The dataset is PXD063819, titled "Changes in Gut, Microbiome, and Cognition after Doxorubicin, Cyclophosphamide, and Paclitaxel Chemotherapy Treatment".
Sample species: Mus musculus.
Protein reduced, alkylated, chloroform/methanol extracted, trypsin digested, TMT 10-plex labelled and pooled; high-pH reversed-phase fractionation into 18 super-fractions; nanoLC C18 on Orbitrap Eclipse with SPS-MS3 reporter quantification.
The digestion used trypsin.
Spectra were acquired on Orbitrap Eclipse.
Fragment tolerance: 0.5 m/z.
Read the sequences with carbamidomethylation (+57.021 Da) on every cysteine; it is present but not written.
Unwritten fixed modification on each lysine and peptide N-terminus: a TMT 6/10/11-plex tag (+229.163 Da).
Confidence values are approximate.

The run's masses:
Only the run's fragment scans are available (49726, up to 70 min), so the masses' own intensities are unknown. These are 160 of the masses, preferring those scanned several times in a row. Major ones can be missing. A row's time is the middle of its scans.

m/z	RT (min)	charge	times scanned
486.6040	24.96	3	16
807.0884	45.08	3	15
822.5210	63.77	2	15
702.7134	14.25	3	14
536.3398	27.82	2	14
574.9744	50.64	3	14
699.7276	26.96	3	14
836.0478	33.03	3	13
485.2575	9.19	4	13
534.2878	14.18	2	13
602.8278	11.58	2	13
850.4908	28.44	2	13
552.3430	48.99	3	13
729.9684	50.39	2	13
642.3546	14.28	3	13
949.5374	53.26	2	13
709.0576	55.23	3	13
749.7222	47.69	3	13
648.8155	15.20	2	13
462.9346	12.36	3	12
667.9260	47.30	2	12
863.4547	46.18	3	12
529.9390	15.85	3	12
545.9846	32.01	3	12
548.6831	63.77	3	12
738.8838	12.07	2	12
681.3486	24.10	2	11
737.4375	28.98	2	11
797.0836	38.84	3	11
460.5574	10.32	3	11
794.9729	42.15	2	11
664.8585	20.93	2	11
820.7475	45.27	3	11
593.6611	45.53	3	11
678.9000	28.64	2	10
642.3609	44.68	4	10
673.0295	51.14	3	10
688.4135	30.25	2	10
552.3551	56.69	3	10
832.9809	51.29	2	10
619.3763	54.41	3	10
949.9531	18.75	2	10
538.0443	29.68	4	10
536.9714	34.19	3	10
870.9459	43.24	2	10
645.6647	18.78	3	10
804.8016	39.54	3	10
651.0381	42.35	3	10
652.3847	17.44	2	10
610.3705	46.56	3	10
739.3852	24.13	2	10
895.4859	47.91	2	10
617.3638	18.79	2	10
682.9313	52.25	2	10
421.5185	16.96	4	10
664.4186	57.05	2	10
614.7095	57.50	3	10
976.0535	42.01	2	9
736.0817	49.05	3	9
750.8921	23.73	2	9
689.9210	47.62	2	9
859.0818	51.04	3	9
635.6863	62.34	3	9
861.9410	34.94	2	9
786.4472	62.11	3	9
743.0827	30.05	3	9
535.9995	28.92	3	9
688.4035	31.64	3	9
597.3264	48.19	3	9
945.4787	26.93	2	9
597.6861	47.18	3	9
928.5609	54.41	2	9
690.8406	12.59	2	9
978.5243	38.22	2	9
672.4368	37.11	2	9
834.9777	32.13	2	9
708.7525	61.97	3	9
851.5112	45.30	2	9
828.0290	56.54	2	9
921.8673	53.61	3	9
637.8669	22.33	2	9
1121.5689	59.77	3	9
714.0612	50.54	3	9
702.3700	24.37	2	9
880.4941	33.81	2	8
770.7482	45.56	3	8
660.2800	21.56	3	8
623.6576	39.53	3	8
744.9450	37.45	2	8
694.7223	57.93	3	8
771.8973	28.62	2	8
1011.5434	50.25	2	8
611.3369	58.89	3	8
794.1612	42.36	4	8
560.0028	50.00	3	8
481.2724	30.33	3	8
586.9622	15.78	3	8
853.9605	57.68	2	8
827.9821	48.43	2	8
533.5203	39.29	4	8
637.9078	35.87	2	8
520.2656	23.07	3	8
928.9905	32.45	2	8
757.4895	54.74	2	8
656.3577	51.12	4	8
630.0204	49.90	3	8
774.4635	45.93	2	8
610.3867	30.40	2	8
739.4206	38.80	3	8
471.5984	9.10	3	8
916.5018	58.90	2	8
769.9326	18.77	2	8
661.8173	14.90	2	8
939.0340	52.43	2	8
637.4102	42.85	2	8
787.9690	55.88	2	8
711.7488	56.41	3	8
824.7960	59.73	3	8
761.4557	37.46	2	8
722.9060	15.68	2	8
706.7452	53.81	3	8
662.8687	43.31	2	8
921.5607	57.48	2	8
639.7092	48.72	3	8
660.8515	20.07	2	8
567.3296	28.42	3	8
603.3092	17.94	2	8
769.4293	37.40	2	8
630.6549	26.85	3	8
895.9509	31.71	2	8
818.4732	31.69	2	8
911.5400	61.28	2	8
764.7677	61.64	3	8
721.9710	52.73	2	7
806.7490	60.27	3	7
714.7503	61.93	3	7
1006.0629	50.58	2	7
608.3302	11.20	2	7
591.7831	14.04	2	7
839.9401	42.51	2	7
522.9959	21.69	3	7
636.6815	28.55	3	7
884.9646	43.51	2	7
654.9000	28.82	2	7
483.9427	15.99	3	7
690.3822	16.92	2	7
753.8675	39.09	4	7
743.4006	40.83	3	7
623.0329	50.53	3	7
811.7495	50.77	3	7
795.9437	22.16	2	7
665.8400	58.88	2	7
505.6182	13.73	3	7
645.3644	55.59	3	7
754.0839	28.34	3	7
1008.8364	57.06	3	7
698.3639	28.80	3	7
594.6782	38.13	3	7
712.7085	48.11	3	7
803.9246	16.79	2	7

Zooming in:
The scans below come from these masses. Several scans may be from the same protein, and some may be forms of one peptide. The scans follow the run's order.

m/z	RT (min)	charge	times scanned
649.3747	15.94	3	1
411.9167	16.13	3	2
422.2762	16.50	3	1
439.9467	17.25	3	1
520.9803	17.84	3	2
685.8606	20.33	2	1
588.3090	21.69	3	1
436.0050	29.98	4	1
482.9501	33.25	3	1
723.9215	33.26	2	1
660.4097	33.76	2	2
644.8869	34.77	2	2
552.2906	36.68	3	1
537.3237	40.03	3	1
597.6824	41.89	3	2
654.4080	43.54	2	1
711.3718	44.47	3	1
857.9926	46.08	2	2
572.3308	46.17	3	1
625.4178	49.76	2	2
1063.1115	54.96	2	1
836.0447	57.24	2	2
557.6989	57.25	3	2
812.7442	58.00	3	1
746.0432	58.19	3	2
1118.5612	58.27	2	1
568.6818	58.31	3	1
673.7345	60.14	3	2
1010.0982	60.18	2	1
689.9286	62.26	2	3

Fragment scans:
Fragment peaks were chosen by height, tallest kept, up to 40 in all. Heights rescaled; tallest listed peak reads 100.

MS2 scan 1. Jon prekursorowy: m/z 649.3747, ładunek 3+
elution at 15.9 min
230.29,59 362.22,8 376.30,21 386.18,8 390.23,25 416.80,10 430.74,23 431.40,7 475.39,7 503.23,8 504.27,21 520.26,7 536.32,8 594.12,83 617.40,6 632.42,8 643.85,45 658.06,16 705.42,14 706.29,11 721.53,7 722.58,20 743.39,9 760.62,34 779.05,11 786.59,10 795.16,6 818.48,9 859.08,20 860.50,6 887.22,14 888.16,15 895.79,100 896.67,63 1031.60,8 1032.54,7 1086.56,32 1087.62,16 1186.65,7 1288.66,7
First choice: CIKPNDQQQK 0.99
Matched peaks: y1+ 376.30, y2+ 504.27, y3+ 632.42, y4+ 760.62, y7+ 1086.56, y8++ 722.58, y9++ 779.05, b1+ 390.23, b2+ 503.23, b3+ 860.50, b3++ 430.74, b5++ 536.32, b6+ 1186.65, b6++ 594.12, b7++ 658.06, y4-NH3+ 743.39, a1+ 362.22, a2+ 475.39, y7+ isotope 1087.62

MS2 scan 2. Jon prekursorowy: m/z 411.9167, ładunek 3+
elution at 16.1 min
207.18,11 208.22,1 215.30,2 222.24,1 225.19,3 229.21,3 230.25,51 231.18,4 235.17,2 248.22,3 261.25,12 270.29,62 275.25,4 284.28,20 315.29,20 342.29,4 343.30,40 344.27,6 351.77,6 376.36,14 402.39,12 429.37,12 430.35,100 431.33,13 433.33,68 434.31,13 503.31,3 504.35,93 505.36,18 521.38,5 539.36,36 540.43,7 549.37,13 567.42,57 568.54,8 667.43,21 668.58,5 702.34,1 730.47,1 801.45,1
First choice: ISHYAGK 0.99
Matched peaks: y1+ 376.36, y2+ 433.33, y3+ 504.35, y4+ 667.43, b1+ 343.30, b2+ 430.35, b3+ 567.42, b3++ 284.28, b4+ 730.47, b5+ 801.45, b3-H2O+ 549.37, a1+ 315.29, a2+ 402.39, a3+ 539.36, b2+ isotope 431.33, y2+ isotope 434.31, y3+ isotope 505.36, b3+ isotope 568.54, y4+ isotope 668.58

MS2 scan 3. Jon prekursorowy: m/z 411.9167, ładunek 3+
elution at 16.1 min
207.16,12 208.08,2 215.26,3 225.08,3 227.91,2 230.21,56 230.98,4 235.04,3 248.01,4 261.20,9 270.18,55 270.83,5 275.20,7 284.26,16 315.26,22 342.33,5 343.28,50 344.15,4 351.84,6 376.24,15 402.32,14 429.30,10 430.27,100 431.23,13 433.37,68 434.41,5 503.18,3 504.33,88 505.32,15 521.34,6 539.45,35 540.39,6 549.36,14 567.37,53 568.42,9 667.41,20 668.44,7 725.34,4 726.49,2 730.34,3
The same precursor as scan 2 and at about the same time. The peaks in common include that scan's b2+, b3+, b3++, b4+, y1+, y2+, y3+ and y4+.
First choice: ISHYAGK 0.99
Matched peaks: y1+ 376.24, y2+ 433.37, y3+ 504.33, y4+ 667.41, b1+ 343.28, b2+ 430.27, b3+ 567.37, b3++ 284.26, b4+ 730.34, b3-H2O+ 549.36, a1+ 315.26, a2+ 402.32, a3+ 539.45, b2+ isotope 431.23, y2+ isotope 434.41, y3+ isotope 505.32, b3+ isotope 568.42, y4+ isotope 668.44

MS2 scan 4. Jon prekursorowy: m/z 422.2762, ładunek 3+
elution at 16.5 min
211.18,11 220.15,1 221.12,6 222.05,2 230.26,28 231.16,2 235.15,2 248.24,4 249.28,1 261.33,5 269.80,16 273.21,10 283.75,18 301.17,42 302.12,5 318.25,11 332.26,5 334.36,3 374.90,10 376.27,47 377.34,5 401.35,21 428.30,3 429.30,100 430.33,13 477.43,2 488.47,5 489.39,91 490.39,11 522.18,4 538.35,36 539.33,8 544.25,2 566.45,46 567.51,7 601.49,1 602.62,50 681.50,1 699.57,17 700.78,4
First choice: AQHPLLK 0.99
Matched peaks: y1+ 376.27, y2+ 489.39, y3+ 602.62, y4+ 699.57, b1+ 301.17, b2+ 429.30, b3+ 566.45, b3++ 283.75, b4++ 332.26, a1+ 273.21, a2+ 401.35, a3+ 538.35, y1+ isotope 377.34, b2+ isotope 430.33, y2+ isotope 490.39, b3+ isotope 567.51

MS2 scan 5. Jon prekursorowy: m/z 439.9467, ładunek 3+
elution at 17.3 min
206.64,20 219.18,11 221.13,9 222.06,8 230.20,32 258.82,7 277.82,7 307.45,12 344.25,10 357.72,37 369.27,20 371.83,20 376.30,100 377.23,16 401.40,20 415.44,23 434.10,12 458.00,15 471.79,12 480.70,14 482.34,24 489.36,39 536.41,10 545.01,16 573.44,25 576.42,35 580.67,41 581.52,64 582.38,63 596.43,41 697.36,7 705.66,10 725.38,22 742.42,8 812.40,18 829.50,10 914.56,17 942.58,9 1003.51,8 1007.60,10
First choice: RINESIK 0.99
Matched peaks: y1+ 376.30, y2+ 489.36, y3+ 576.42, y4+ 705.66, b3++ 307.45, b4+ 742.42, b4++ 371.83, b5+ 829.50, b5++ 415.44, b6+ 942.58, b6++ 471.79, y4-H2O++ 344.25, y5-H2O++ 401.40, y6-H2O++ 458.00, b2-NH3+ 482.34, b3-NH3+ 596.43, p-H2O+++ 434.10, y1+ isotope 377.23

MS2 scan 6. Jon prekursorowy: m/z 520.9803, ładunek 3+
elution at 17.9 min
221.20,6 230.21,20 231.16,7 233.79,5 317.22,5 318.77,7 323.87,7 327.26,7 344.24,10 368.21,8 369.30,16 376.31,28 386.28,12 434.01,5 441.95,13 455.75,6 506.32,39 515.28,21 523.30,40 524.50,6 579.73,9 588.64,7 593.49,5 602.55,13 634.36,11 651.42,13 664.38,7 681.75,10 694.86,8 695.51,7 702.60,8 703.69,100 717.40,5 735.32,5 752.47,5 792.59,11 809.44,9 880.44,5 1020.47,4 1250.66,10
First choice: RPPTAGTQFK 0.99
Matched peaks: y1+ 376.31, y2+ 523.30, y3+ 651.42, y6+ 880.44, y9++ 588.64, b1+ 386.28, b7++ 455.75, b9++ 593.49, y2-NH3+ 506.32, y3-NH3+ 634.36, b4-NH3+ 664.38, y5+ or b6+ 809.44, p-H2O+++ 515.28, y2+ isotope 524.50

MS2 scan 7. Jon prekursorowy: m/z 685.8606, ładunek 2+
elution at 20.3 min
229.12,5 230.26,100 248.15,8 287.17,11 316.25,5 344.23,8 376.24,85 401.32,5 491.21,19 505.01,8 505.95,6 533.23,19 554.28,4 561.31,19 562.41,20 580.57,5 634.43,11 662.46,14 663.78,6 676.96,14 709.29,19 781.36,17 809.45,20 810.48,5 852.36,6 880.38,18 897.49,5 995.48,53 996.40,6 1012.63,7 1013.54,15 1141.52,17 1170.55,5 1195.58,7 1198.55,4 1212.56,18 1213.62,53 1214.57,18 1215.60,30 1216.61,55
First choice: GGGCTFADK 0.99
Matched peaks: y1+ 376.24, y2+ 491.21, y3+ 562.41, y4+ 709.29, b1+ 287.17, b2+ 344.23, b3+ 401.32, b4+ 561.31, b5+ 662.46, b6+ 809.45, b7+ 880.38, b8+ 995.48, a2+ 316.25, a4+ 533.23, a5+ 634.43, a6+ 781.36, a7+ 852.36, p-H2O++ 676.96, b8+ isotope 996.40

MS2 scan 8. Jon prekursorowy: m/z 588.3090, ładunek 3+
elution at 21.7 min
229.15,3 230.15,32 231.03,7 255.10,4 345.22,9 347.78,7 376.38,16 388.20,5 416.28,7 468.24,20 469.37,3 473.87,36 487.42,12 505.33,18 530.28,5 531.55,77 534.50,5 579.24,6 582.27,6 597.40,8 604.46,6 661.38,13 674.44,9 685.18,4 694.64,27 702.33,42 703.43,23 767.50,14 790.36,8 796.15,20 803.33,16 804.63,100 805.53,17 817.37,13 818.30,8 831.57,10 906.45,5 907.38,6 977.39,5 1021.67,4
First choice: WNGDDREGVEK 0.99
Matched peaks: y1+ 376.38, y2+ 505.33, y3+ 604.46, y4+ 661.38, y5+ 790.36, y6++ 473.87, y7++ 531.55, y10++ 674.44, b1+ 416.28, b2+ 530.28, b4+ 702.33, b5+ 817.37, b6++ 487.42, b10++ 694.64, a1+ 388.20, p-H2O+++ 582.27, b4+ isotope 703.43, b5+ isotope 818.30

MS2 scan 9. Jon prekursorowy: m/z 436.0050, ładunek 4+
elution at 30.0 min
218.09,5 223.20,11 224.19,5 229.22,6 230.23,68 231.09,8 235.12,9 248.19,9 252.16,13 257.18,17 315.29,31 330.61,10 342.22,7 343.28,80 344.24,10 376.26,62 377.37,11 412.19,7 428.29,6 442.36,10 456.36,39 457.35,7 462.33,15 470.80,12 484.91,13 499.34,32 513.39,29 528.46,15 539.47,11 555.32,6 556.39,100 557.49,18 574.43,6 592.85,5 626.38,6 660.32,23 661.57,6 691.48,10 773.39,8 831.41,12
First choice: ILTCNHIFHK 0.99
Matched peaks: y1+ 376.26, y2+ 513.39, y2++ 257.18, y3+ 660.32, y4+ 773.39, y7++ 592.85, b1+ 343.28, b2+ 456.36, b5+ 831.41, b6++ 484.91, b3-H2O+ 539.47, a1+ 315.29, a2+ 428.29, y1+ isotope 377.37, b2+ isotope 457.35

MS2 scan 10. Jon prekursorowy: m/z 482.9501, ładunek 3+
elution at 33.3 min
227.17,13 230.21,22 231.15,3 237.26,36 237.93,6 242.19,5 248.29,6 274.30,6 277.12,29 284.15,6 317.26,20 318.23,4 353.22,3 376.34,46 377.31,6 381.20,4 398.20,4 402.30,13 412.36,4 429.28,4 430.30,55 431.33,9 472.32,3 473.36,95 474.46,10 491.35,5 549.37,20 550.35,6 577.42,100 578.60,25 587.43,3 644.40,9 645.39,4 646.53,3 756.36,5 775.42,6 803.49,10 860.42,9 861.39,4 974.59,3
First choice: SLFPEGNPK 0.99
Matched peaks: y1+ 376.34, y2+ 473.36, y2++ 237.26, y3+ 587.43, y4+ 644.40, b1+ 317.26, b2+ 430.30, b3+ 577.42, b5+ 803.49, b6+ 860.42, b7+ 974.59, b2-H2O+ 412.36, a3+ 549.37, a2+ or b5++ 402.30, y1+ isotope 377.31, b2+ isotope 431.33, y2+ isotope 474.46, b3+ isotope 578.60, y4+ isotope 645.39, b6+ isotope 861.39

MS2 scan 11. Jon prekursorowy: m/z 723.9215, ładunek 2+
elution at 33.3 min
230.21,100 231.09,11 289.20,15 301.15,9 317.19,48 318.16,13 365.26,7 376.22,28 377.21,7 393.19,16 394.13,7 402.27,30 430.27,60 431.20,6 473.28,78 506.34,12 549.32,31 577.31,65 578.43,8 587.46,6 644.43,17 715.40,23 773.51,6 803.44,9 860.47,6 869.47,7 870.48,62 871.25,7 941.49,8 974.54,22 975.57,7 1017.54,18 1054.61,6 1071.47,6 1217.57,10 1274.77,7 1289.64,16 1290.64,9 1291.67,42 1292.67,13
Same neutral mass as scan 10, at another charge and at about the same time. Recurring here: that scan's b3+, b5+, b6+, b7+, y1+, y2+, y3+ and y4+.
First choice: SLFPEGNPK 0.99
Matched peaks: y1+ 376.22, y2+ 473.28, y3+ 587.46, y4+ 644.43, y5+ 773.51, y6+ 870.48, y7+ 1017.54, b1+ 317.19, b2+ 430.27, b3+ 577.31, b5+ 803.44, b6+ 860.47, b7+ 974.54, b8+ 1071.47, b8-NH3+ 1054.61, a1+ 289.20, a2+ 402.27, a3+ 549.32, y1+ isotope 377.21, b2+ isotope 431.20, b3+ isotope 578.43, b7+ isotope 975.57

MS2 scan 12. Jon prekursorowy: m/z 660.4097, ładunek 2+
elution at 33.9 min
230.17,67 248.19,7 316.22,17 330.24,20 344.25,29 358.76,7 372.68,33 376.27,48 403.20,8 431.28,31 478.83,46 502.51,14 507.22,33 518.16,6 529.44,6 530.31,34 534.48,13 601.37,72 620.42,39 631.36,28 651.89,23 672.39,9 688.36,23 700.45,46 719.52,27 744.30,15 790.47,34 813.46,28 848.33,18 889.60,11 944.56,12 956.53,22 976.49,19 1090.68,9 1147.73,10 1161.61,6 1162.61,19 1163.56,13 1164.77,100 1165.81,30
First choice: NSVAVLMK 0.99
Matched peaks: y1+ 376.27, y2+ 507.22, y3+ 620.42, y4+ 719.52, y5+ 790.47, y6+ 889.60, y7+ 976.49, b1+ 344.25, b2+ 431.28, b3+ 530.31, b4+ 601.37, b5+ 700.45, b6+ 813.46, b7+ 944.56, a1+ 316.22, a2+ 403.20, a5+ 672.39

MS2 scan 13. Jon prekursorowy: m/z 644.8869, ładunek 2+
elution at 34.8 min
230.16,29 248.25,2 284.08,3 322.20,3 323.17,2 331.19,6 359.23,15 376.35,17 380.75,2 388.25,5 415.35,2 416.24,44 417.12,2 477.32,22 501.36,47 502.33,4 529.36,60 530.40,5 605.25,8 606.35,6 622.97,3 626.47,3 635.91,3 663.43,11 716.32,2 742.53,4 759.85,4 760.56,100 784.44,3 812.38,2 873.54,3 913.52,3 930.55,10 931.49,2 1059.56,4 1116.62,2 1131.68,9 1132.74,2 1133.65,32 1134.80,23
First choice: EGIPWTK 0.99
Matched peaks: y1+ 376.35, y2+ 477.32, y3+ 663.43, y4+ 760.56, y4++ 380.75, y5+ 873.54, y6+ 930.55, b1+ 359.23, b2+ 416.24, b3+ 529.36, b4+ 626.47, b5+ 812.38, y4-H2O+ 742.53, a1+ 331.19, a2+ 388.25, a3+ 501.36, a5+ 784.44, p-H2O++ 635.91, b2+ isotope 417.12, b3+ isotope 530.40, y6+ isotope 931.49

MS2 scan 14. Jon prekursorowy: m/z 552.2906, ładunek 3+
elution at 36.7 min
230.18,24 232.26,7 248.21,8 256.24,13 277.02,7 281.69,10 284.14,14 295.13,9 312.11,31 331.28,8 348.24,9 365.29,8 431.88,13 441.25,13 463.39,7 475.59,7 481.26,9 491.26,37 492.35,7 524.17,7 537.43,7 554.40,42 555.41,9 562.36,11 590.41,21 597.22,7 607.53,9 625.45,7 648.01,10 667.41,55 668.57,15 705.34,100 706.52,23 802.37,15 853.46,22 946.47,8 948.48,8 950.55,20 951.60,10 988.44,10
First choice: TCVDPWLLEHR 0.99
Matched peaks: y2+ 312.11, y3+ 441.25, y4+ 554.40, y5+ 667.41, y6+ 853.46, y7+ 950.55, y7++ 475.59, b1+ 331.28, b2+ 491.26, b3+ 590.41, b4+ 705.34, b5+ 802.37, b6+ 988.44, y2-NH3+ 295.13, y4-NH3+ 537.43, a2+ 463.39, a3+ 562.36, b2+ isotope 492.35, y4+ isotope 555.41, y5+ isotope 668.57, b4+ isotope 706.52, y7+ isotope 951.60

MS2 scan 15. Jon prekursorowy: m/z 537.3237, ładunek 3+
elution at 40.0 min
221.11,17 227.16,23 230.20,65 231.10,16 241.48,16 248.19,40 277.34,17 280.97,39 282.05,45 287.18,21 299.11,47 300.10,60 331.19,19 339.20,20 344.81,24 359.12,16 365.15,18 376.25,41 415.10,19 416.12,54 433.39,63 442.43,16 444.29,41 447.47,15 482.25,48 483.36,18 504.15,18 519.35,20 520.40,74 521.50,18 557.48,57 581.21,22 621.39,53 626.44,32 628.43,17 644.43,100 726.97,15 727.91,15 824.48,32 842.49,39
First choice: TLLSPTFTSGK 0.99
Matched peaks: y1+ 376.25, y2+ 433.39, y3+ 520.40, y4+ 621.39, b1+ 331.19, b2+ 444.29, b3+ 557.48, b4+ 644.43, b6+ 842.49, b4-H2O+ 626.44, y3+ isotope 521.50

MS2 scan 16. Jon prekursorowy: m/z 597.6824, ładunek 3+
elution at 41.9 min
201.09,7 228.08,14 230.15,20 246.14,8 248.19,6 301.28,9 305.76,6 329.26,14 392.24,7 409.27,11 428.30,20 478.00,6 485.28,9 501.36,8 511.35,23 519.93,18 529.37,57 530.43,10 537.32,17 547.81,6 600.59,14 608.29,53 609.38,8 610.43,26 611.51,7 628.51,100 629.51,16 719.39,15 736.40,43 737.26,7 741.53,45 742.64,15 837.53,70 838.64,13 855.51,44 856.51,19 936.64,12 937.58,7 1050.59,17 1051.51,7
First choice: VVTVLNVTQAQYAR 0.99
Matched peaks: y2+ 246.14, y3+ 409.27, y4+ 537.32, y5+ 608.29, y6+ 736.40, y9+ 1050.59, b1+ 329.26, b2+ 428.30, b3+ 529.37, b5+ 741.53, b6+ 855.51, b7++ 478.00, y2-H2O+ 228.08, y3-NH3+ 392.24, y6-NH3+ 719.39, b3-H2O+ 511.35, b4-H2O+ 610.43, a1+ 301.28, a3+ 501.36, y7+ or b6-H2O+ 837.53, b7-H2O+ or y8+ 936.64, b3+ isotope 530.43, y5+ isotope 609.38, b4-H2O+ isotope 611.51, y6+ isotope 737.26, b5+ isotope 742.64, b6+ isotope 856.51, y9+ isotope 1051.51

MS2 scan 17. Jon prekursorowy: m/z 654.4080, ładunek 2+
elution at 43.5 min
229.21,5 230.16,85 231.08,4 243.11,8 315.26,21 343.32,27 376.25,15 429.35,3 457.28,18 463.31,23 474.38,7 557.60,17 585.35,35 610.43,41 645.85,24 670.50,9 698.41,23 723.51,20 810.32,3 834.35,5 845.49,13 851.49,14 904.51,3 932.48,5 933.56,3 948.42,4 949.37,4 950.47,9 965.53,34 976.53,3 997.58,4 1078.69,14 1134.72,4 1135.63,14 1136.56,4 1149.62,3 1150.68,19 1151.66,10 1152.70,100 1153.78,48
First choice: LNQLFSK 0.99
Matched peaks: y1+ 376.25, y2+ 463.31, y3+ 610.43, y4+ 723.51, y5+ 851.49, y6+ 965.53, b1+ 343.32, b2+ 457.28, b3+ 585.35, b4+ 698.41, b5+ 845.49, b6+ 932.48, y6-NH3+ 948.42, y6-H2O++ 474.38, a1+ 315.26, a2+ 429.35, a4+ 670.50, a6+ 904.51, b6+ isotope 933.56

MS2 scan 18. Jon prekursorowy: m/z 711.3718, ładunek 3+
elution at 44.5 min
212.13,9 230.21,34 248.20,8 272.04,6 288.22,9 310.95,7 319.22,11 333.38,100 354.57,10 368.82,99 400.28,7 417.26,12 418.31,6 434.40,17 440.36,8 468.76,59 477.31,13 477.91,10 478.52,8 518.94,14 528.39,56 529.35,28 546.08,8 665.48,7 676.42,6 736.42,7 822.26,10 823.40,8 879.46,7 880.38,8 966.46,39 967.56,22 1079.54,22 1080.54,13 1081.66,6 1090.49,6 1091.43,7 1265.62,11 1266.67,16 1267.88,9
First choice: AVQHAMSVIGFSEEEIR 0.99
Matched peaks: y2+ 288.22, y3+ 417.26, y8+ 966.46, y9+ 1079.54, y11+ 1265.62, b2+ 400.28, b3+ 528.39, b4+ 665.48, b4++ 333.38, b5+ 736.42, b5++ 368.82, b6++ 434.40, b7++ 477.91, b7-H2O++ 468.76, y8+ isotope 967.56, y9+ isotope 1080.54

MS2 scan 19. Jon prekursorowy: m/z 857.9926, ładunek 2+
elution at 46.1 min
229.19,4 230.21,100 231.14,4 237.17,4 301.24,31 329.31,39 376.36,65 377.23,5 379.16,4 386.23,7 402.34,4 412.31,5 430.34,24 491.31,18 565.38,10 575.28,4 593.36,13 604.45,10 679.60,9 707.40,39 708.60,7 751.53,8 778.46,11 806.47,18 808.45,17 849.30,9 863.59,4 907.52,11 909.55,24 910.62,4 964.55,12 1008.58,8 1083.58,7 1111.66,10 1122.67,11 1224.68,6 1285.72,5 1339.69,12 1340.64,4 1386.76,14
First choice: VTYNVTGFIDK 0.99
Matched peaks: y1+ 376.36, y2+ 491.31, y3+ 604.45, y4+ 751.53, y5+ 808.45, y6+ 909.55, y7+ 1008.58, y8+ 1122.67, y9+ 1285.72, y10+ 1386.76, b1+ 329.31, b2+ 430.34, b3+ 593.36, b4+ 707.40, b5+ 806.47, b6+ 907.52, b7+ 964.55, b8+ 1111.66, b9+ 1224.68, b10+ 1339.69, b2-H2O+ 412.31, b3-H2O+ 575.28, a1+ 301.24, a2+ 402.34, a3+ 565.38, a5+ 778.46, a8+ 1083.58, p-H2O++ 849.30, y1+ isotope 377.23, y6+ isotope 910.62, b10+ isotope 1340.64

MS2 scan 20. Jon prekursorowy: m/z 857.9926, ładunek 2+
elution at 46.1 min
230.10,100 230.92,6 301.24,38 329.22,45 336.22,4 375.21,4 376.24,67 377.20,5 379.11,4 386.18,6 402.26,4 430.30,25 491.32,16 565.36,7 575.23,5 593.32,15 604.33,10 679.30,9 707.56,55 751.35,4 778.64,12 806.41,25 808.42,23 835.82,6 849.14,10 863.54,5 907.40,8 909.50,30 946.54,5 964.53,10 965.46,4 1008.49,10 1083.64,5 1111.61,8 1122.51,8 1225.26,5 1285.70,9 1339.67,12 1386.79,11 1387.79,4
Same precursor as scan 19 and at about the same time. Recurring here: that scan's y3+, y4+, y5+, y6+, y7+, y8+, y9+ and y10+.
First choice: VTYNVTGFIDK 0.99
Matched peaks: y1+ 376.24, y2+ 491.32, y3+ 604.33, y4+ 751.35, y5+ 808.42, y6+ 909.50, y7+ 1008.49, y8+ 1122.51, y9+ 1285.70, y10+ 1386.79, b1+ 329.22, b2+ 430.30, b3+ 593.32, b4+ 707.56, b5+ 806.41, b6+ 907.40, b7+ 964.53, b8+ 1111.61, b10+ 1339.67, b3-H2O+ 575.23, b7-H2O+ 946.54, a1+ 301.24, a2+ 402.26, a3+ 565.36, a4+ 679.30, a8+ 1083.64, p-H2O++ 849.14, y1+ isotope 377.20, b7+ isotope 965.46, y10+ isotope 1387.79

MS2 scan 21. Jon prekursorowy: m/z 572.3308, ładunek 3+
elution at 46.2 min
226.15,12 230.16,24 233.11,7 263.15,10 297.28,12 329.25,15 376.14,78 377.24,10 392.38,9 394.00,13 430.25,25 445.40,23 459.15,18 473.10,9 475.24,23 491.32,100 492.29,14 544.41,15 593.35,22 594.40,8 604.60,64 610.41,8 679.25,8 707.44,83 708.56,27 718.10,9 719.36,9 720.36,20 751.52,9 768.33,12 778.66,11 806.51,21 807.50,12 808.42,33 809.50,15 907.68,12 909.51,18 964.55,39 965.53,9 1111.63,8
The same neutral mass as scan 19, at another charge and at about the same time. Shared peaks include that scan's b5+, b7+, b8+, y1+, y2+, y4+, y5+ and y6+.
First choice: VTYNVTGFIDK 0.99
Matched peaks: y1+ 376.14, y2+ 491.32, y4+ 751.52, y5+ 808.42, y6+ 909.51, b1+ 329.25, b2+ 430.25, b3+ 593.35, b4+ 707.44, b5+ 806.51, b7+ 964.55, b8+ 1111.63, b6-H2O++ 445.40, y1+ isotope 377.24, y2+ isotope 492.29, b3+ isotope 594.40, b4+ isotope 708.56, b5+ isotope 807.50, y5+ isotope 809.50, b7+ isotope 965.53

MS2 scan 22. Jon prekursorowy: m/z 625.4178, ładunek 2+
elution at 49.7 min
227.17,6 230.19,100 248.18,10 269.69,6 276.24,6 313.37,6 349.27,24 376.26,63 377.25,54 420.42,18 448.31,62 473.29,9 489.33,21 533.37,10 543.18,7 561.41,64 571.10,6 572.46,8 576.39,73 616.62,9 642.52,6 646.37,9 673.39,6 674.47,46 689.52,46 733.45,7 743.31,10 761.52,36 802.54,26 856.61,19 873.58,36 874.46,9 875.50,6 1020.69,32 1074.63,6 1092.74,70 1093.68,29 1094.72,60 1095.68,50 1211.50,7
First choice: FALISIK 0.99
Matched peaks: y1+ 376.26, y2+ 489.33, y3+ 576.39, y4+ 689.52, y5+ 802.54, y6+ 873.58, b2+ 448.31, b3+ 561.41, b4+ 674.47, b5+ 761.52, a1+ 349.27, a2+ 420.42, a3+ 533.37, a4+ 646.37, a5+ 733.45, y6-NH3+ or b6-H2O+ 856.61, p-H2O++ 616.62, y6+ isotope 874.46

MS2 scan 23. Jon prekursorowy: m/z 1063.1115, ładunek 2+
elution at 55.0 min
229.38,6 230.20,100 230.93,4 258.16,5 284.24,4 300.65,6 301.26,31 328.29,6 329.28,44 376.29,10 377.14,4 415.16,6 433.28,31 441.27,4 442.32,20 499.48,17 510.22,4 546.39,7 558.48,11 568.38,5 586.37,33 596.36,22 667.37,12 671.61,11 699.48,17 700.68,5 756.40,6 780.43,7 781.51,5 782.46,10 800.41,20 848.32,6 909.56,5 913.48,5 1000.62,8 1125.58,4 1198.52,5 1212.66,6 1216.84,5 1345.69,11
First choice: VLGSLTLSSEELAYGK 0.99
Matched peaks: y1+ 376.29, y2+ 433.28, y3+ 596.36, y4+ 667.37, y5+ 780.43, y6+ 909.56, y8+ 1125.58, y9+ 1212.66, b1+ 329.28, b2+ 442.32, b3+ 499.48, b4+ 586.37, b5+ 699.48, b6+ 800.41, b7+ 913.48, b8+ 1000.62, b10+ 1216.84, b11+ 1345.69, b4-H2O+ 568.38, b6-H2O+ 782.46, a1+ 301.26, a4+ 558.48

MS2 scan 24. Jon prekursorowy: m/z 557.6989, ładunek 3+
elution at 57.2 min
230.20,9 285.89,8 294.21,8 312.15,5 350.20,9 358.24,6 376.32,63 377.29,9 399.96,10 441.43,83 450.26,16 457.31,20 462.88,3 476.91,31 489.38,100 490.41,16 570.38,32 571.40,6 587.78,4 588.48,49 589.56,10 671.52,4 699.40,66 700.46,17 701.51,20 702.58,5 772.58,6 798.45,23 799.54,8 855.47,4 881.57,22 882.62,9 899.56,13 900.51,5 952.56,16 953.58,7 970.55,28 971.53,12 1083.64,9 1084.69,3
First choice: QVLEVTALVLK 0.99
Matched peaks: y1+ 376.32, y2+ 489.38, y3+ 588.48, y4+ 701.51, y5+ 772.58, b2+ 457.31, b3+ 570.38, b4+ 699.40, b4++ 350.20, b5+ 798.45, b5++ 399.96, b6+ 899.56, b6++ 450.26, b7+ 970.55, b8+ 1083.64, b6-H2O+ 881.57, b6-H2O++ 441.43, b7-H2O+ 952.56, b7-H2O++ 476.91, a4+ 671.52, b3++ or y3-H2O++ 285.89, y1+ isotope 377.29, y2+ isotope 490.41, y3+ isotope 589.56, b4+ isotope 700.46, y4+ isotope 702.58, b5+ isotope 799.54, b6-H2O+ isotope 882.62, b6+ isotope 900.51, b7+ isotope 971.53

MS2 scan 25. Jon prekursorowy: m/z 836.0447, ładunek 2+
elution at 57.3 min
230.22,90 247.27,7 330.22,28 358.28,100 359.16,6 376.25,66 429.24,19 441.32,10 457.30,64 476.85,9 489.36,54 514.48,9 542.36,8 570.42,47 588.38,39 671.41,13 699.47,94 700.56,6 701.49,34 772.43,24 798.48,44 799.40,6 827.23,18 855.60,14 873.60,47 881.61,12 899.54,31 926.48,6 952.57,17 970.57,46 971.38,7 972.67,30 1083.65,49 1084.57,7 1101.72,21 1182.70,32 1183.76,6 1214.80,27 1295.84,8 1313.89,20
Same neutral mass as scan 24, at another charge and at about the same time. Recurring here: that scan's b6+, b7+, b8+, y1+, y2+, y3+, y4+ and y5+.
First choice: QVLEVTALVLK 0.99
Matched peaks: y1+ 376.25, y2+ 489.36, y3+ 588.38, y4+ 701.49, y5+ 772.43, y6+ 873.60, y7+ 972.67, y8+ 1101.72, y9+ 1214.80, y10+ 1313.89, b1+ 358.28, b2+ 457.30, b3+ 570.42, b4+ 699.47, b5+ 798.48, b6+ 899.54, b7+ 970.57, b8+ 1083.65, b9+ 1182.70, y6-H2O+ 855.60, b6-H2O+ 881.61, b7-H2O+ 952.57, a1+ 330.22, a2+ 429.24, a3+ 542.36, a4+ 671.41, p-H2O++ 827.23, b4+ isotope 700.56, b5+ isotope 799.40, b7+ isotope 971.38, b8+ isotope 1084.57, b9+ isotope 1183.76

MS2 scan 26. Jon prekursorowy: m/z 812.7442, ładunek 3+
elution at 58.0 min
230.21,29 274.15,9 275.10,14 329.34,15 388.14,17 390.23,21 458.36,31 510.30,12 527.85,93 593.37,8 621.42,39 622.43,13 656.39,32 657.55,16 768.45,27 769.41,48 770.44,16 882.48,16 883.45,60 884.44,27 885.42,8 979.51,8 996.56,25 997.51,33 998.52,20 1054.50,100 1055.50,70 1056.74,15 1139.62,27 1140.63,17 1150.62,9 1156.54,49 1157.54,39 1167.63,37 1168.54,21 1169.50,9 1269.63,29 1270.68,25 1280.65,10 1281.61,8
First choice: VEYFDNGIICNLIEHSQR 0.99
Matched peaks: y3+ 390.23, y5+ 656.39, y6+ 769.41, y7+ 882.48, y8+ 996.56, y9+ 1156.54, y10+ 1269.63, b1+ 329.34, b2+ 458.36, b3+ 621.42, b4+ 768.45, b5+ 883.45, b6+ 997.51, b7++ 527.85, b8+ 1167.63, b9+ 1280.65, y4-NH3+ 510.30, b8-NH3+ 1150.62, a3+ 593.37, b7+ or y17++ 1054.50, a8+ or y9-NH3+ 1139.62, b3+ isotope 622.43, y5+ isotope 657.55, y6+ isotope 770.44, b5+ isotope 884.44, b6+ isotope 998.52, y9+ isotope 1157.54, b8+ isotope 1168.54, y10+ isotope 1270.68, b9+ isotope 1281.61

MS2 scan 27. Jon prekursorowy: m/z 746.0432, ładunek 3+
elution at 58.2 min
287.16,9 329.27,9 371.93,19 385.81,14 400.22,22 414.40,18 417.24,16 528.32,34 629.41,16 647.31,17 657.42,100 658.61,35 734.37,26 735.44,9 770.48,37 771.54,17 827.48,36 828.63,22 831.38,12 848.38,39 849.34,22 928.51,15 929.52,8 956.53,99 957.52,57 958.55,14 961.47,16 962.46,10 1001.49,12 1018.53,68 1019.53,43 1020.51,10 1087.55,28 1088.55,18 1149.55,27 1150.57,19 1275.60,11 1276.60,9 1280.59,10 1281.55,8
First choice: GIQEIGEMMGLNSTELER 0.99
Matched peaks: y3+ 417.24, y5+ 647.31, y6+ 734.37, y7+ 848.38, y8+ 961.47, y9+ 1018.53, y10+ 1149.55, y11+ 1280.59, b1+ 287.16, b3+ 528.32, b4+ 657.42, b4++ 329.27, b5+ 770.48, b5++ 385.81, b6+ 827.48, b6++ 414.40, b7+ 956.53, b8+ 1087.55, b10+ 1275.60, y7-NH3+ 831.38, y9-NH3+ 1001.49, a7+ 928.51, b2+ or y3-NH3+ 400.22, b4+ isotope 658.61, y6+ isotope 735.44, b5+ isotope 771.54, b6+ isotope 828.63, y7+ isotope 849.34, b7+ isotope 957.52, y8+ isotope 962.46, y9+ isotope 1019.53, b8+ isotope 1088.55, y10+ isotope 1150.57, b10+ isotope 1276.60, y11+ isotope 1281.55

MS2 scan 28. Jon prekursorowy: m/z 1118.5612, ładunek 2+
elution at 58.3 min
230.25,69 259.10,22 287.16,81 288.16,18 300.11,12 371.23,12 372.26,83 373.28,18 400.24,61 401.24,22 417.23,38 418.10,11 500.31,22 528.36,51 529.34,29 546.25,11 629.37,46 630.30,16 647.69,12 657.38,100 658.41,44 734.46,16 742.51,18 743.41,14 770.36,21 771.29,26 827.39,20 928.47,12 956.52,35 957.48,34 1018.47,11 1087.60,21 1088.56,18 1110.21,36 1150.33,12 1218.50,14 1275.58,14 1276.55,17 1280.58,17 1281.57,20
Same neutral mass as scan 27, at another charge and at about the same time. The peaks in common include scan 27's b6+, b7+, b8+, b10+, y3+, y6+, y9+ and y11+.
First choice: GIQEIGEMMGLNSTELER 0.99
Matched peaks: y3+ 417.23, y4+ 546.25, y6+ 734.46, y9+ 1018.47, y11+ 1280.58, b1+ 287.16, b2+ 400.24, b3+ 528.36, b4+ 657.38, b5+ 770.36, b6+ 827.39, b7+ 956.52, b8+ 1087.60, b9+ 1218.50, b10+ 1275.58, a1+ 259.10, a2+ 372.26, a3+ 500.31, a4+ 629.37, a5+ 742.51, a7+ 928.47, b2+ isotope 401.24, y3+ isotope 418.10, b4+ isotope 658.41

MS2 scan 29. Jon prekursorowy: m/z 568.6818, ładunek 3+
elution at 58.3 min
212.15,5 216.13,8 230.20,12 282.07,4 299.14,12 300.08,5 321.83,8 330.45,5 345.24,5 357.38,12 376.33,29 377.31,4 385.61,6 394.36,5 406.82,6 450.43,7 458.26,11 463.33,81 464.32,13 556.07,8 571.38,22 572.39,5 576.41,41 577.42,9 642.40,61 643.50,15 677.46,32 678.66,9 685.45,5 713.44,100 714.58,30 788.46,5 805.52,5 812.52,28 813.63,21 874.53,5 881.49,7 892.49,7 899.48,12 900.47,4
First choice: DILAAVSQTLSK 0.99
Matched peaks: y1+ 376.33, y2+ 463.33, y3+ 576.41, y4+ 677.46, y5+ 805.52, y6+ 892.49, b1+ 345.24, b2+ 458.26, b3+ 571.38, b4+ 642.40, b4++ 321.83, b5+ 713.44, b5++ 357.38, b6+ 812.52, b6++ 406.82, b7+ 899.48, b7++ 450.43, y5-NH3+ 788.46, y6-H2O+ 874.53, b7-H2O+ 881.49, a5+ 685.45, y1+ isotope 377.31, y2+ isotope 464.32, b3+ isotope 572.39, y3+ isotope 577.42, b4+ isotope 643.50, y4+ isotope 678.66, b5+ isotope 714.58, b7+ isotope 900.47

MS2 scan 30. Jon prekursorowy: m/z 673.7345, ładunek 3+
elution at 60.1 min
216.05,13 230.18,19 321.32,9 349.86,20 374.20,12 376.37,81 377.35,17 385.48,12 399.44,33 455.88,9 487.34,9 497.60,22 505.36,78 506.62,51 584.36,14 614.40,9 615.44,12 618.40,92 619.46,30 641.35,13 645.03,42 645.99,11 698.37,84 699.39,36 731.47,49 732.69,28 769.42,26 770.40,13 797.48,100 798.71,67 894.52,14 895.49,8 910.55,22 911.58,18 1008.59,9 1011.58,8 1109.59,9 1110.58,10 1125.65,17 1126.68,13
First choice: GSPLGGVITNYLLEK 0.99
Matched peaks: y1+ 376.37, y2+ 505.36, y3+ 618.40, y4+ 731.47, y5+ 894.52, y6+ 1008.59, y7+ 1109.59, b2+ 374.20, b4+ 584.36, b5+ 641.35, b5++ 321.32, b6+ 698.37, b6++ 349.86, b7+ 797.48, b7++ 399.44, b8+ 910.55, b8++ 455.88, b9+ 1011.58, b9++ 506.62, b10+ 1125.65, b11++ 645.03, y2-H2O+ 487.34, y1+ isotope 377.35, y3+ isotope 619.46, b6+ isotope 699.39, y5+ isotope 895.49, b10+ isotope 1126.68

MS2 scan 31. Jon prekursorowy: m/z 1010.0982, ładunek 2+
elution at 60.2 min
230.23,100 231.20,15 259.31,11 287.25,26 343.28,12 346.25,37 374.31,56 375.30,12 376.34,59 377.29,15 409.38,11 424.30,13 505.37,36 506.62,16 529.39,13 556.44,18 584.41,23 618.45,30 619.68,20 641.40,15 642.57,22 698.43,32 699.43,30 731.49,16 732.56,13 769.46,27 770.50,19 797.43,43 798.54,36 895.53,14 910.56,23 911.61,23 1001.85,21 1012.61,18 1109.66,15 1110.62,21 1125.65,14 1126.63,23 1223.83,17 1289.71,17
The same neutral mass as scan 30, in a different charge state and at about the same time. The peaks in common include scan 30's b7+, b8+, b10+, y1+, y2+, y3+, y4+ and y7+.
First choice: GSPLGGVITNYLLEK 0.99
Matched peaks: y1+ 376.34, y2+ 505.37, y3+ 618.45, y4+ 731.49, y7+ 1109.66, b1+ 287.25, b2+ 374.31, b4+ 584.41, b5+ 641.40, b6+ 698.43, b7+ 797.43, b8+ 910.56, b10+ 1125.65, a1+ 259.31, a2+ 346.25, a4+ 556.44, b2+ isotope 375.30, y1+ isotope 377.29

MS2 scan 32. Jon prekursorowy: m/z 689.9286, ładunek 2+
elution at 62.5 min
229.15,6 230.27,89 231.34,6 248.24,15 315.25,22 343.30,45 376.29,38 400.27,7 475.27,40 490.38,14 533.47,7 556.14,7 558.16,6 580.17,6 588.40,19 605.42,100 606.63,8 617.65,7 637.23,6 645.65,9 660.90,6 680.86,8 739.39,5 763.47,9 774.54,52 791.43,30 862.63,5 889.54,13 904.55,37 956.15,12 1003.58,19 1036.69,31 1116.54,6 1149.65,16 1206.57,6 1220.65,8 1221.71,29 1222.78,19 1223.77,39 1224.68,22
First choice: LFDWIVK 0.99
Matched peaks: y1+ 376.29, y2+ 475.27, y3+ 588.40, y4+ 774.54, y5+ 889.54, y6+ 1036.69, b1+ 343.30, b2+ 490.38, b3+ 605.42, b4+ 791.43, b5+ 904.55, b6+ 1003.58, a1+ 315.25, a4+ 763.47, p-H2O++ 680.86

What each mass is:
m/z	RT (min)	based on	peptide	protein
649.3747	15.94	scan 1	CIKPNDQQQK	Myo1a
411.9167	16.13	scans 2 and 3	ISHYAGK	Myo1a
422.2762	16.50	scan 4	AQHPLLK	Myo1a
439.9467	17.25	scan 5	RINESIK	Myo1a (or a close relative)
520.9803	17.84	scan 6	RPPTAGTQFK	Myo1a
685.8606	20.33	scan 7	GGGCTFADK	Rnf128
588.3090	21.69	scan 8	WNGDDREGVEK	Myo1a
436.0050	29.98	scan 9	ILTCNHIFHK	Rnf128
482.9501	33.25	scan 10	SLFPEGNPK	Myo1a
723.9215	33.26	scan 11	SLFPEGNPK	Myo1a
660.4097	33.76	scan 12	NSVAVLMK	Myo1a
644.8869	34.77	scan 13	EGIPWTK	Myo1a (or a close relative)
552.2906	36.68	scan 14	TCVDPWLLEHR	Rnf128
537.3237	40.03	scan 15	TLLSPTFTSGK	Cyp3a25
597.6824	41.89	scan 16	VVTVLNVTQAQYAR	Myo1a
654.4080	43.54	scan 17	LNQLFSK	Myo1a
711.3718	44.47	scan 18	AVQHAMSVIGFSEEEIR	Myo1a
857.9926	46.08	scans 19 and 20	VTYNVTGFIDK	Myo1a
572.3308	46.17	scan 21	VTYNVTGFIDK	Myo1a
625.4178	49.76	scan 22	FALISIK	Cyp3a25
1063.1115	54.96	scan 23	VLGSLTLSSEELAYGK	Myo1a
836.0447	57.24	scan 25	QVLEVTALVLK	Myo1a
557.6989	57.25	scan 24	QVLEVTALVLK	Myo1a
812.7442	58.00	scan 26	VEYFDNGIICNLIEHSQR	Myo1a
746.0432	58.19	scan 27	GIQEIGEMMGLNSTELER	Myo1a
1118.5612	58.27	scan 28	GIQEIGEMMGLNSTELER	Myo1a
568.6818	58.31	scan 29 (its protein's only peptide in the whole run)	DILAAVSQTLSK	Entpd8 (rests on one peptide)
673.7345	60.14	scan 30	GSPLGGVITNYLLEK	Myo1a
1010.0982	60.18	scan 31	GSPLGGVITNYLLEK	Myo1a
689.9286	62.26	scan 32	LFDWIVK	Myo1a

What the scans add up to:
- Scans 1, 2, 3, 4, 5, 6, 8, 10, 11, 12, 13, 16, 17, 18, 19, 20, 21, 23, 24, 25, 26, 27, 28, 30, 31 and 32: 19 peptides of Unconventional myosin-Ia (Myo1a, O88329). These scans cover residues 171-185, 246-273, 298-315, 329-342, 353-366, 423-447, 472-478, 505-522, 538-553, 559-576, 588-597 and 649-675 of its 1043 residues. 2 of the peptides could also come from a close relative.
- Scans 7, 9 and 14: 3 peptides of E3 ubiquitin-protein ligase RNF128 (Rnf128, Q9D304). These scans cover residues 123-131 and 292-312 of its 428 residues.
- Scans 15 and 22: 2 peptides of Cytochrome P450 3A25 (Cyp3a25, O09158). These scans cover residues 131-141 and 447-453 of its 503 residues.